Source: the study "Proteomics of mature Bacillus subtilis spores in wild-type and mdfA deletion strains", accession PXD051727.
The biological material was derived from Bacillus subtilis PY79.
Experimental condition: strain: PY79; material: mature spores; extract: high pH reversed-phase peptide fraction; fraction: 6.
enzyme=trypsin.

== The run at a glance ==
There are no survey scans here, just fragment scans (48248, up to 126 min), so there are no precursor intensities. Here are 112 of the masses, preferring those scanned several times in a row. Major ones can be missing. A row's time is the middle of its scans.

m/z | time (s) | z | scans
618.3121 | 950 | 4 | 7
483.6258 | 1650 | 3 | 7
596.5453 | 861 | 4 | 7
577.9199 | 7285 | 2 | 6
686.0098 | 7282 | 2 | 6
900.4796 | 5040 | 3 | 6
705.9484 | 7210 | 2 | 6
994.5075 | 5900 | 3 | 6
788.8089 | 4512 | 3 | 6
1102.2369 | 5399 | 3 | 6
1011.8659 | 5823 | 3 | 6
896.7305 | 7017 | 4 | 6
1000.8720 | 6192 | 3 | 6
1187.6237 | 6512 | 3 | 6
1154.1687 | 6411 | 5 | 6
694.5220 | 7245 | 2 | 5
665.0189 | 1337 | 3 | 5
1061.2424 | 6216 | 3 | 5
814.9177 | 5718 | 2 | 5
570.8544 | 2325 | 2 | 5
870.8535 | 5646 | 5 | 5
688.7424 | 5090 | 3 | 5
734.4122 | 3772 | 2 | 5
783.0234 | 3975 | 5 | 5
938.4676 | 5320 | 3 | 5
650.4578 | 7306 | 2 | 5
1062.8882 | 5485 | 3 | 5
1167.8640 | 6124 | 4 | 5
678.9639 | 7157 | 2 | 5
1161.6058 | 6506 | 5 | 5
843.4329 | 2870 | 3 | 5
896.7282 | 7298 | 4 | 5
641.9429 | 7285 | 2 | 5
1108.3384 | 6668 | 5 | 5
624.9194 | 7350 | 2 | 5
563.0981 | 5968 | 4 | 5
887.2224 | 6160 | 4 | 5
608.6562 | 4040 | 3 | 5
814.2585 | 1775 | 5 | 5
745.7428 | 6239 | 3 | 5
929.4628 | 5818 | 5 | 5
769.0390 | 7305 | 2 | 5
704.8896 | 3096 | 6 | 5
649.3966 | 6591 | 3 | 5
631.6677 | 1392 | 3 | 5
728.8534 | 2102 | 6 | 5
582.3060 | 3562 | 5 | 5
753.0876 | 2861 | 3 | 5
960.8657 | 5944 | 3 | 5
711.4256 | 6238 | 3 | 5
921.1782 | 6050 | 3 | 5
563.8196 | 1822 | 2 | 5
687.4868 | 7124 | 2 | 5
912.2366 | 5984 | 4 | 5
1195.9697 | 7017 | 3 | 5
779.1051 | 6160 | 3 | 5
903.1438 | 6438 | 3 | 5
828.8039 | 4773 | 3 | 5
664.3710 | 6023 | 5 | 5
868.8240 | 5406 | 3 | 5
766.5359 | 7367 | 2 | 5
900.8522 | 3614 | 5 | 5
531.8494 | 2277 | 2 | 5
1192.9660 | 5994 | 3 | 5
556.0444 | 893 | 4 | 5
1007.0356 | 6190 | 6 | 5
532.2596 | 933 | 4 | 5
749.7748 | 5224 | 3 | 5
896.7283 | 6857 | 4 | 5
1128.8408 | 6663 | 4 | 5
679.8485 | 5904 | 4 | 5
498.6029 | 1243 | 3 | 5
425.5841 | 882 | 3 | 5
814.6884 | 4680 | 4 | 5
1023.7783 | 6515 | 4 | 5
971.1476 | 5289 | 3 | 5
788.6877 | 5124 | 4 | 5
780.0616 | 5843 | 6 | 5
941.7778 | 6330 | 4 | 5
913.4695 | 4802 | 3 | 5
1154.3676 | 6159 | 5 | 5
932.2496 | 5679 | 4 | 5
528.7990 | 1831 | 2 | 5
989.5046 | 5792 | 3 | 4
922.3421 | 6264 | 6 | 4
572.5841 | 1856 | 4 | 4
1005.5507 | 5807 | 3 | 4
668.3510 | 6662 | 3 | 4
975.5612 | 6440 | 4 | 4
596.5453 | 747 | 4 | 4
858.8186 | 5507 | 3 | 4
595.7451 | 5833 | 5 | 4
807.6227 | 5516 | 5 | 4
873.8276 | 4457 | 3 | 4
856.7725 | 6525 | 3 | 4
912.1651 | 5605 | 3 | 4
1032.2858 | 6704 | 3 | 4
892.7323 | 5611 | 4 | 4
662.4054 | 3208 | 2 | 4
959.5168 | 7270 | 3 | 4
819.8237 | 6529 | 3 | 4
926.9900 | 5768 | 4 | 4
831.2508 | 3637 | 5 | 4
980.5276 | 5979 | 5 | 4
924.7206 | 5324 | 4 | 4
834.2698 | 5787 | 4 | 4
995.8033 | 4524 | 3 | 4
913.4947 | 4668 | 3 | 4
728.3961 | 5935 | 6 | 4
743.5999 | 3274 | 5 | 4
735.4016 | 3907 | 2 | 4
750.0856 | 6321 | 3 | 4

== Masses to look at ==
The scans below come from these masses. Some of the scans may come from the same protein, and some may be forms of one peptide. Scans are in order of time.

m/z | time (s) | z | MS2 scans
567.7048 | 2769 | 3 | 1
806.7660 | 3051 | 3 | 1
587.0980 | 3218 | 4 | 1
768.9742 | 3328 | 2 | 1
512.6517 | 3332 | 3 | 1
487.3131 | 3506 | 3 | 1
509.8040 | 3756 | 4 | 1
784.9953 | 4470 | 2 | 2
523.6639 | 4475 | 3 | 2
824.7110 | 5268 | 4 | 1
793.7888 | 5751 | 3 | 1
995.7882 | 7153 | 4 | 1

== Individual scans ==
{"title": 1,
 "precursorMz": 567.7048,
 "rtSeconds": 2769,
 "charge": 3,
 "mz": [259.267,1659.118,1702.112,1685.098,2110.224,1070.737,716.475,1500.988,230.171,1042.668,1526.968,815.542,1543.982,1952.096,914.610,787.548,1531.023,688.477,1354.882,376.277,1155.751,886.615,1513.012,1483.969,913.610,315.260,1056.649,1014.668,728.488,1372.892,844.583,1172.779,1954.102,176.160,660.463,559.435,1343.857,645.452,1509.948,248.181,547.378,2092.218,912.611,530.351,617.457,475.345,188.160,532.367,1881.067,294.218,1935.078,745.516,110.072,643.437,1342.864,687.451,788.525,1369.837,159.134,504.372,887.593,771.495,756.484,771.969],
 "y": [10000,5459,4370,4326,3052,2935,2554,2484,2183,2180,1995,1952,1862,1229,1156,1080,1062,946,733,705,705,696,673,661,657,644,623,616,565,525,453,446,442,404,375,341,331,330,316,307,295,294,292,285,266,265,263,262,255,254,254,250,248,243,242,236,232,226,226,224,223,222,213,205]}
Top hit: [+229.1629]-K[+229.1629]TVGPDIGVK[+229.1629]
Conf.: strong
Fragment ions:
- intact tag, 230.171
- b3, 787.548
- b2, 688.477
- y1, 376.277
- b6, 1056.649
- a1, 559.435
- y4, 645.452
- y2, 475.345
- y3, 532.367
- b1(2+), 294.218

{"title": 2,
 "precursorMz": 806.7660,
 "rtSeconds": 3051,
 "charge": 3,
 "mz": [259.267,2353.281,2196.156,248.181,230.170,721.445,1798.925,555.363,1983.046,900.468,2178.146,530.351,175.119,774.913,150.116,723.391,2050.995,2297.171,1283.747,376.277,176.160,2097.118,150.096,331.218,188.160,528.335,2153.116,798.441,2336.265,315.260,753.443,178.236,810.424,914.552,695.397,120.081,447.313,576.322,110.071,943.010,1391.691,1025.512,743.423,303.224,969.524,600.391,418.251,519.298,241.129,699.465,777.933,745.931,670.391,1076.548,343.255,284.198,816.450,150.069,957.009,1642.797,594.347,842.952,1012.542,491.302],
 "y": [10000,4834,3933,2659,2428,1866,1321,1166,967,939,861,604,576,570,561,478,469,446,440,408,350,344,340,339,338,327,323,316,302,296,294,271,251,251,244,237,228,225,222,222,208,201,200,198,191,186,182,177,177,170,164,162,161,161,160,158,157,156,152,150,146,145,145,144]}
Top hit: [+229.1629]-TSTGFSTGGATK[+229.1629]EDIALM[+15.9949]R with an M+1 precursor
Conf.: strong
Fragment ions:
- intact tag, 230.170
- b14, 1798.925
- y5-CH4SO, 555.363
- b16, 1983.046
- y1, 175.119
- b5, 723.391
- b1, 331.218
- b6, 810.424
- a5, 695.397
- immonium F, 120.081
- b4, 576.322
- b9, 1025.512
- a1, 303.224
- b2, 418.251
- b3, 519.298
- b12(2+), 777.933
- y6-CH4SO, 670.391
- a3, 491.302

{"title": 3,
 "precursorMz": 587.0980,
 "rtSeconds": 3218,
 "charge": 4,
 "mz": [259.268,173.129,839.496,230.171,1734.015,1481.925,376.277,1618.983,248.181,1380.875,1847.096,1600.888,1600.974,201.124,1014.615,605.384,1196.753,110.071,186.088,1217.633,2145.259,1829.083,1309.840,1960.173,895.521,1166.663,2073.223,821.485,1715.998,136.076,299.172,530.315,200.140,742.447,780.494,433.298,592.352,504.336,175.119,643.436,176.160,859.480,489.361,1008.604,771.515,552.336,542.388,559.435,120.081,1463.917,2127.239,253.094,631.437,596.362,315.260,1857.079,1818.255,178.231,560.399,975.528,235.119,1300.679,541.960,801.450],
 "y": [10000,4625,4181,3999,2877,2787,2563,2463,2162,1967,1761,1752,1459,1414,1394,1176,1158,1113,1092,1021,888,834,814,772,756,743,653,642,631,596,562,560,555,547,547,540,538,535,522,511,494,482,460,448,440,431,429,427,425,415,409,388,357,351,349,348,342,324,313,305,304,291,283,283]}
Top hit: SLANIIDHTALK[+229.1629]PHTQK[+229.1629]
Conf.: very strong
Fragment ions:
- a2, 173.129
- y5, 839.496
- intact tag, 230.171
- y11, 1734.015
- y9, 1481.925
- y1, 376.277
- y10, 1618.983
- y8, 1380.875
- y12, 1847.096
- y10-H2O, 1600.974
- b2, 201.124
- y3, 605.384
- y6, 1196.753
- immonium H, 110.071
- AN internal, 186.088
- y15, 2145.259
- y12-H2O, 1829.083
- y7, 1309.840
- y13, 1960.173
- y5-H2O, 821.485
- y11-H2O, 1715.998
- LAN internal, 299.172
- y4, 742.447
- y2, 504.336
- TALK[+229.1629] internal, 643.436
- ALK[+229.1629] internal, 542.388
- y9-H2O, 1463.917
- y15-H2O, 2127.239
- DH internal, 253.094
- PH internal, 235.119

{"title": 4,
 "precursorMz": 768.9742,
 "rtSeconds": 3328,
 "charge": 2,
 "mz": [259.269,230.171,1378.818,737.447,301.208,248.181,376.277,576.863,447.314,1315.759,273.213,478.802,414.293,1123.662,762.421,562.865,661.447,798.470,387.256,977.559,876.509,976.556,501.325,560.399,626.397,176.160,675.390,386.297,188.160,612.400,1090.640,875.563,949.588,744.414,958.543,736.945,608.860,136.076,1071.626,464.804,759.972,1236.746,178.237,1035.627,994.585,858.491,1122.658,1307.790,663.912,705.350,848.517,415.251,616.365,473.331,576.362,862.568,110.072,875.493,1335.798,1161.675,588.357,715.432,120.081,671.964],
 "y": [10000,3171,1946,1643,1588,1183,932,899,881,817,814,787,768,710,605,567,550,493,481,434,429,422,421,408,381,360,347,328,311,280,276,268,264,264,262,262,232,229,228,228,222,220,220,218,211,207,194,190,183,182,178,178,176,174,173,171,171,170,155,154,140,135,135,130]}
Top hit: [+229.1629]-AISSSSITIAK[+229.1629] with an M+1 precursor
Conf.: very strong
Fragment ions:
- intact tag, 230.171
- b1, 301.208
- y1, 376.277
- y2, 447.314
- a1, 273.213
- b2, 414.293
- y9 M+1, 1123.662
- b6, 762.421
- y4, 661.447
- b8 M+1, 977.559
- b8, 976.556
- b3, 501.325
- y3, 560.399
- b5, 675.390
- a2, 386.297
- b6-H2O, 744.414
- b8-H2O, 958.543
- b9-H2O, 1071.626
- y8, 1035.627
- y9, 1122.658
- a3, 473.331
- b4, 588.357

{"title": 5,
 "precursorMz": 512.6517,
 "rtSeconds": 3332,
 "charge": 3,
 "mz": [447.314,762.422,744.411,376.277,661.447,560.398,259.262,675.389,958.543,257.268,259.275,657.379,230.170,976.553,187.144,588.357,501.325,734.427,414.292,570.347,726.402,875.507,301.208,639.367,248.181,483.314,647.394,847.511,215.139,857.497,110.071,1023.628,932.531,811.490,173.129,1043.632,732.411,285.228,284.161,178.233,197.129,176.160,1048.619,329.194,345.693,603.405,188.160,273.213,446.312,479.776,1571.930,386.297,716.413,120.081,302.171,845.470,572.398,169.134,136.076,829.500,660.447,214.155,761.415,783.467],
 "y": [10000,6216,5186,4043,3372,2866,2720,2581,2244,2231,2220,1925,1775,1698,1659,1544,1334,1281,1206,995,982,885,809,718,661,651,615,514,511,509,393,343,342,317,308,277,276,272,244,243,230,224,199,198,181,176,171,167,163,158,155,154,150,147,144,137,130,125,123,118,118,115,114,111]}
Top hit: [+229.1629]-AISSSSITIAK[+229.1629]
Conf.: very strong
Fragment ions:
- y2, 447.314
- b6, 762.422
- b6-H2O, 744.411
- y1, 376.277
- y4, 661.447
- y3, 560.398
- b5, 675.389
- b8-H2O, 958.543
- b5-H2O, 657.379
- intact tag, 230.170
- b8, 976.553
- IT-CO internal, 187.144
- b4, 588.357
- b3, 501.325
- a6, 734.427
- b2, 414.292
- b4-H2O, 570.347
- b7, 875.507
- b1, 301.208
- b3-H2O, 483.314
- a5, 647.394
- a7, 847.511
- IT internal, 215.139
- b7-H2O, 857.497
- SIT-H2O internal, 284.161
- IT-H2O internal, 197.129
- a1, 273.213
- a2, 386.297
- SIT internal, 302.171

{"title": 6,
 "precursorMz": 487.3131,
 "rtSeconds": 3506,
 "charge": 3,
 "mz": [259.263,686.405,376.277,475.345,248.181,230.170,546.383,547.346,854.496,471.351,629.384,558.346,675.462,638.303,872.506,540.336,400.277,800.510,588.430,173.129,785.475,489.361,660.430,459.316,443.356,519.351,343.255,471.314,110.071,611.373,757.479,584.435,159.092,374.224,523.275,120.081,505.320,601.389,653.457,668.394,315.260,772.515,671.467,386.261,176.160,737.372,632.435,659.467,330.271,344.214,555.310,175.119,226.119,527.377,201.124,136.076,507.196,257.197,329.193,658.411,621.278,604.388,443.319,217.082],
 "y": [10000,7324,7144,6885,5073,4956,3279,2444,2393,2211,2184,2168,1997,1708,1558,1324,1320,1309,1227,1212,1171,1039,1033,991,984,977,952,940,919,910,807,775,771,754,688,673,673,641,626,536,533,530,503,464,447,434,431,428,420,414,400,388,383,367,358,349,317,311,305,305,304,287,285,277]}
Top hit: [+229.1629]-IGASAGVSIVK[+229.1629]
Conf.: very strong
Fragment ions:
- b6, 686.405
- y1, 376.277
- y2, 475.345
- intact tag, 230.170
- b8-H2O, 854.496
- b5, 629.384
- b4, 558.346
- y4, 675.462
- b8, 872.506
- b4-H2O, 540.336
- b2, 400.277
- y3, 588.430
- SI-CO internal, 173.129
- b7, 785.475
- b1, 343.255
- b3, 471.314
- b5-H2O, 611.373
- a7, 757.479
- a5, 601.389
- b6-H2O, 668.394
- a1, 315.260
- SI internal, 201.124
- a6, 658.411
- a3, 443.319

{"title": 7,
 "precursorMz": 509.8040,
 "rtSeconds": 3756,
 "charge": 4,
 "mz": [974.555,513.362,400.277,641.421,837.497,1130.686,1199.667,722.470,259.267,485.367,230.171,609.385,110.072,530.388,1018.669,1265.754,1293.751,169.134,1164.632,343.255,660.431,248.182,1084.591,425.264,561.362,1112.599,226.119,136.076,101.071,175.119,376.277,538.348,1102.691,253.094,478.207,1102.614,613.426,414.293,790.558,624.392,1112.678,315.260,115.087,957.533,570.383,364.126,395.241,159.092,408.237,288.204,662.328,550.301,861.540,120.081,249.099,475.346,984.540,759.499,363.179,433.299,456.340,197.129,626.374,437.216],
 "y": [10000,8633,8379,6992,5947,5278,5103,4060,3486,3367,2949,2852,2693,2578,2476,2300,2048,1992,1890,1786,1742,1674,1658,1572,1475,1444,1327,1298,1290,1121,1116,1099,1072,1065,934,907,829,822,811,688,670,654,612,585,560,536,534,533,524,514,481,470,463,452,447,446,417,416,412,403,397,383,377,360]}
Top hit: [+229.1629]-LGIQPVPQHDIAIHLR
Conf.: very strong
Fragment ions:
- y8, 974.555
- b3, 513.362
- b2, 400.277
- b4, 641.421
- y7, 837.497
- y10, 1199.667
- y6, 722.470
- a3, 485.367
- intact tag, 230.171
- y5, 609.385
- immonium H, 110.072
- PV-CO internal, 169.134
- b1, 343.255
- y3, 425.264
- QP internal, 226.119
- immonium Q, 101.071
- y1, 175.119
- y4, 538.348
- HD internal, 253.094
- PQHD internal, 478.207
- y9, 1102.614
- a4, 613.426
- b4-NH3, 624.392
- a1, 315.260
- y8-NH3, 957.533
- y3-NH3, 408.237
- y2, 288.204
- PQHDIA internal, 662.328
- PQH internal, 363.179
- PV internal, 197.129
- HDIA internal, 437.216

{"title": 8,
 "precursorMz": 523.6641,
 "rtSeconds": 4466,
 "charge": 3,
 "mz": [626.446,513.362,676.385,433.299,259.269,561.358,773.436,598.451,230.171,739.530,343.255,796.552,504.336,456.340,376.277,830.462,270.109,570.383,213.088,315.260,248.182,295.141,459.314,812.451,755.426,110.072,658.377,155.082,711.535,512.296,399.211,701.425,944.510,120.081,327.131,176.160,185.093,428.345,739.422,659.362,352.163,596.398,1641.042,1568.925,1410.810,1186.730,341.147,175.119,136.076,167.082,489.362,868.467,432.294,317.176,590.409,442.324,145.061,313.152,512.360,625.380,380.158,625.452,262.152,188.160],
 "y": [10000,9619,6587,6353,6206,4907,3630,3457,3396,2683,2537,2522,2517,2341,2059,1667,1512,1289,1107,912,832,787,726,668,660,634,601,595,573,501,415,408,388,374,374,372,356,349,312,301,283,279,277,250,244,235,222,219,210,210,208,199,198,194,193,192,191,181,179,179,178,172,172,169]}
Top hit: [+229.1629]-LIGIIGPN[+0.9840]GAGK[+229.1629]
Conf.: very strong
Fragment ions:
- b4, 626.446
- b3, 513.362
- y5, 676.385
- y2, 433.299
- y4, 561.358
- y6, 773.436
- a4, 598.451
- intact tag, 230.171
- b5, 739.530
- b1, 343.255
- b6, 796.552
- y3, 504.336
- b2, 456.340
- y1, 376.277
- y7, 830.462
- GPN[+0.9840] internal, 270.109
- PN[+0.9840] internal, 213.088
- a1, 315.260
- GP internal, 155.082
- a5, 711.535
- GPN[+0.9840]G internal, 327.131
- PN[+0.9840]-CO internal, 185.093
- a2, 428.345
- y5-NH3, 659.362
- PN[+0.9840]GA internal, 341.147

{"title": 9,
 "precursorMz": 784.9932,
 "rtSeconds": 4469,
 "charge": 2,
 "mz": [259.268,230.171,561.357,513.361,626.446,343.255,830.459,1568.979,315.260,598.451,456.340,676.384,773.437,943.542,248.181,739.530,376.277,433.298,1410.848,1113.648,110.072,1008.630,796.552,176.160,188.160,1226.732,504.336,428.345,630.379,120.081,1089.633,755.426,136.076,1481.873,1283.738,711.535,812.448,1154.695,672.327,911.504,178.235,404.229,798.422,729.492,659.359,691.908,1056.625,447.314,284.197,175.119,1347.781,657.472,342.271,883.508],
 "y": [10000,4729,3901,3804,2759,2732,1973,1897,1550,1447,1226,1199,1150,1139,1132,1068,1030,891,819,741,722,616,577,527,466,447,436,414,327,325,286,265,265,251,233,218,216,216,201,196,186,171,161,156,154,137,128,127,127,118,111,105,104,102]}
The same neutral mass as scan 8, at another charge and at about the same time. Shared peaks include scan 8's b6, y1, y2, y3, y4, y5, y6 and y7.
Top hit: [+229.1629]-LIGIIGPN[+0.9840]GAGK[+229.1629]
Conf.: very strong
Fragment ions:
- intact tag, 230.171
- y4, 561.357
- b3, 513.361
- b4, 626.446
- b1, 343.255
- y7, 830.459
- precursor, 1568.979
- a1, 315.260
- a4, 598.451
- b2, 456.340
- y5, 676.384
- y6, 773.437
- y8, 943.542
- b5, 739.530
- y1, 376.277
- y2, 433.298
- y10, 1113.648
- b8, 1008.630
- b6, 796.552
- y11, 1226.732
- y3, 504.336
- a2, 428.345
- a5, 711.535
- y5-NH3, 659.359
- y9, 1056.625
- IGI internal, 284.197

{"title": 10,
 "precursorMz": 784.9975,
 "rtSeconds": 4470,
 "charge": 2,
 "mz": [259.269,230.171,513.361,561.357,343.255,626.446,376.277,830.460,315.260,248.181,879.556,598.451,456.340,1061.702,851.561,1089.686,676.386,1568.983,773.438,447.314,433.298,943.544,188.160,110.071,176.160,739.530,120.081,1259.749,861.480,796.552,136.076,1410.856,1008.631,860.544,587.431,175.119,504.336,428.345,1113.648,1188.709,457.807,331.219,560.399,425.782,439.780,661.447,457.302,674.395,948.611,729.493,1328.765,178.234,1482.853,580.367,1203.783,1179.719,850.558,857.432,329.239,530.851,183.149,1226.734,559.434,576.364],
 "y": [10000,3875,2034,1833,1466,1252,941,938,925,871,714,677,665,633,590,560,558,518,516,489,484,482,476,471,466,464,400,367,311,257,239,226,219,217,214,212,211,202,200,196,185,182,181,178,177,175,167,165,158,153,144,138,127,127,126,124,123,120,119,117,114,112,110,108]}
Same precursor as scan 9 and at about the same time. Recurring here: that scan's y3, y4, y5, y6, y7, y8, y10 and y11.
Top hit: [+229.1629]-LIGIIGPN[+0.9840]GAGK[+229.1629]
Conf.: very strong
Fragment ions:
- intact tag, 230.171
- b3, 513.361
- y4, 561.357
- b1, 343.255
- b4, 626.446
- y1, 376.277
- y7, 830.460
- a1, 315.260
- a4, 598.451
- b2, 456.340
- y5, 676.386
- precursor, 1568.983
- y6, 773.438
- y2, 433.298
- y8, 943.544
- b5, 739.530
- b6, 796.552
- b8, 1008.631
- y3, 504.336
- a2, 428.345
- y10, 1113.648
- y11, 1226.734

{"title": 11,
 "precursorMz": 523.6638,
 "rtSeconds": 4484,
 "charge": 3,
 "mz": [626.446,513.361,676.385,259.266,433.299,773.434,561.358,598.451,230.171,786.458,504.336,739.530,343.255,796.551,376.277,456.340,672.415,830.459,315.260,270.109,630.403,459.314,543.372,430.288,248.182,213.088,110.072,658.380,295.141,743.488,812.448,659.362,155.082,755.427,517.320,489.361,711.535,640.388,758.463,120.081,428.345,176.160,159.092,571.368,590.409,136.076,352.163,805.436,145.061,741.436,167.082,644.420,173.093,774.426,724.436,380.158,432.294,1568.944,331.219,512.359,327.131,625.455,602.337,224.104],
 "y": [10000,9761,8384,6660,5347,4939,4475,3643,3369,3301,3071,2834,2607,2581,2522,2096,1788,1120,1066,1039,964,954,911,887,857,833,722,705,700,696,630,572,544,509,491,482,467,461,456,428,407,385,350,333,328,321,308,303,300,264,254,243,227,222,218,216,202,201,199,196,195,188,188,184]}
The same precursor as scan 8 and at about the same time. Recurring here: that scan's b6, y1, y2, y3, y4, y5, y6 and y7.
Top hit: [+229.1629]-LIGIIGPN[+0.9840]GAGK[+229.1629]
Conf.: very strong
Fragment ions:
- b4, 626.446
- b3, 513.361
- y5, 676.385
- y2, 433.299
- y6, 773.434
- y4, 561.358
- a4, 598.451
- intact tag, 230.171
- y3, 504.336
- b5, 739.530
- b1, 343.255
- b6, 796.551
- y1, 376.277
- b2, 456.340
- y7, 830.459
- a1, 315.260
- GPN[+0.9840] internal, 270.109
- PN[+0.9840] internal, 213.088
- y5-NH3, 659.362
- GP internal, 155.082
- a5, 711.535
- a2, 428.345
- GPN[+0.9840]G internal, 327.131

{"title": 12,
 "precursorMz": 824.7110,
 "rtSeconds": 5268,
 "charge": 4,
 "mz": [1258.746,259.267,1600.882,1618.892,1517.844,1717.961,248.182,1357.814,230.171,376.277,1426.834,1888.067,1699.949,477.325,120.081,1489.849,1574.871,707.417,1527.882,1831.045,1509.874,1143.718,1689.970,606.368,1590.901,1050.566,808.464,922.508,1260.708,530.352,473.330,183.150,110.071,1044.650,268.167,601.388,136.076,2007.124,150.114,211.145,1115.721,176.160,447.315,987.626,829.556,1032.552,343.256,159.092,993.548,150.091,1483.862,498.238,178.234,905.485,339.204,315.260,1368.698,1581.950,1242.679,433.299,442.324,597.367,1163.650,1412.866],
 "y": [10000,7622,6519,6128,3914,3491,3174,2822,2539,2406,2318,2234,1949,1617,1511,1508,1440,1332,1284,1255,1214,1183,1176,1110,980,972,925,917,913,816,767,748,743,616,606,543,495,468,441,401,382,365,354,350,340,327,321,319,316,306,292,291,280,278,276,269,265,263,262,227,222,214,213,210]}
Top hit: [+229.1629]-ELK[+229.1629]GTGVDVC[+57.0215]TVIGFPLGANTTETK[+229.1629] with an M+1 precursor
Conf.: very strong
Fragment ions:
- b8, 1258.746
- b11-H2O, 1600.882
- b11, 1618.892
- b10, 1517.844
- b12, 1717.961
- b9, 1357.814
- intact tag, 230.171
- y1, 376.277
- b14, 1888.067
- b12-H2O, 1699.949
- y2, 477.325
- immonium F, 120.081
- a10, 1489.849
- y4, 707.417
- b13, 1831.045
- b7, 1143.718
- a12, 1689.970
- y3, 606.368
- a11, 1590.901
- y8, 1050.566
- y5, 808.464
- y6, 922.508
- y10, 1260.708
- PL-CO internal, 183.150
- b6, 1044.650
- PLG internal, 268.167
- PL internal, 211.145
- a7, 1115.721
- b5, 987.626
- b3, 829.556
- y8-H2O, 1032.552
- y7, 993.548
- y6-NH3, 905.485
- PLGA internal, 339.204
- y9, 1163.650

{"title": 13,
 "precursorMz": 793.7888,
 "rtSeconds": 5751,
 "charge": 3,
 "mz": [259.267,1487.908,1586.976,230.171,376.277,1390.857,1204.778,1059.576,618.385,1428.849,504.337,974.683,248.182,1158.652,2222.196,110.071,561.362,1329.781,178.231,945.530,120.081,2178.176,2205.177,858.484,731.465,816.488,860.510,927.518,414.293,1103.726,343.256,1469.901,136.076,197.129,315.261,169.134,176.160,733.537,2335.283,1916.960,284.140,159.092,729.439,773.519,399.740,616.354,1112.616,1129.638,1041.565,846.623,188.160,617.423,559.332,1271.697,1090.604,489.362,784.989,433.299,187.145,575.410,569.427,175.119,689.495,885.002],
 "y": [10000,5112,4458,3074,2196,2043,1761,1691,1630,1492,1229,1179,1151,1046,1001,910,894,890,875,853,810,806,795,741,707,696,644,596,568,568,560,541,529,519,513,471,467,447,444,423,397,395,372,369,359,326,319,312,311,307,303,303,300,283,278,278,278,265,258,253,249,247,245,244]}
Top hit: [+229.1629]-IAFGPTENVFTIENLQK[+229.1629]
Conf.: strong
Fragment ions:
- intact tag, 230.171
- y1, 376.277
- b8, 1059.576
- b4, 618.385
- y2, 504.337
- b9, 1158.652
- b3, 561.362
- b7, 945.530
- immonium F, 120.081
- y4, 731.465
- b6, 816.488
- y5, 860.510
- b7-H2O, 927.518
- b2, 414.293
- b1, 343.256
- a1, 315.261
- b8-H2O, 1041.565
- y3, 617.423

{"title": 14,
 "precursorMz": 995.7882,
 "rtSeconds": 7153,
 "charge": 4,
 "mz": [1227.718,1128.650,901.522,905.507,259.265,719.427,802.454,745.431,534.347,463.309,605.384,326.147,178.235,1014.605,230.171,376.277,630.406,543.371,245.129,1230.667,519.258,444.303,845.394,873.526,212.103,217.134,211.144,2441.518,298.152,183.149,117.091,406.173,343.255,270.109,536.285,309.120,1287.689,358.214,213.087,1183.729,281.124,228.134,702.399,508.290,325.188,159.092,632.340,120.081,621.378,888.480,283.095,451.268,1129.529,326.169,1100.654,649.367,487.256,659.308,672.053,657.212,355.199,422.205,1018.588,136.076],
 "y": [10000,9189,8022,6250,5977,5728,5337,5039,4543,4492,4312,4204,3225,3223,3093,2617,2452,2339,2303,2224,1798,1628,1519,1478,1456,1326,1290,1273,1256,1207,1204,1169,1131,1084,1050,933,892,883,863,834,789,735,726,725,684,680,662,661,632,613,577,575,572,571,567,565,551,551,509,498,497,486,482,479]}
Top hit: no confident match

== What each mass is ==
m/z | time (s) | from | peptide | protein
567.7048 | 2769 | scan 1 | [+229.1629]-K[+229.1629]TVGPDIGVK[+229.1629] | deoC
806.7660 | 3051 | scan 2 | [+229.1629]-TSTGFSTGGATK[+229.1629]EDIALM[+15.9949]R with an M+1 precursor | deoC
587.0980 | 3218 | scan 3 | SLANIIDHTALK[+229.1629]PHTQK[+229.1629] | deoC
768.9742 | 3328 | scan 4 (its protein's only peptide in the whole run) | [+229.1629]-AISSSSITIAK[+229.1629] with an M+1 precursor | ypuA (rests on one peptide)
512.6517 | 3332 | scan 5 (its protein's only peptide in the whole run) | [+229.1629]-AISSSSITIAK[+229.1629] | ypuA (rests on one peptide)
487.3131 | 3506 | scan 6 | [+229.1629]-IGASAGVSIVK[+229.1629] | deoC
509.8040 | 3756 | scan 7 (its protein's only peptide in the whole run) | [+229.1629]-LGIQPVPQHDIAIHLR | bsdC (rests on one peptide)
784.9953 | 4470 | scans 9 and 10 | [+229.1629]-LIGIIGPN[+0.9840]GAGK[+229.1629] | mntB
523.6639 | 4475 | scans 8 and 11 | [+229.1629]-LIGIIGPN[+0.9840]GAGK[+229.1629] | mntB
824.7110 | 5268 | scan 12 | [+229.1629]-ELK[+229.1629]GTGVDVC[+57.0215]TVIGFPLGANTTETK[+229.1629] with an M+1 precursor | deoC
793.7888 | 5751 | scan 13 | [+229.1629]-IAFGPTENVFTIENLQK[+229.1629] | mntB
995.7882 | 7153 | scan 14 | unassigned | -

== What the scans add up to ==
- Scans 1, 2, 3, 6 and 12: 5 peptides of Deoxyribose-phosphate aldolase (deoC, P39121). These scans cover residues 2-18, 49-73, 153-181 and 203-213 of its 223 residues.
- Scans 8, 9, 10, 11 and 13: 2 peptides of Manganese transport system ATP-binding protein MntB (mntB, O34338). These scans cover residues 31-42 and 214-230 of its 250 residues.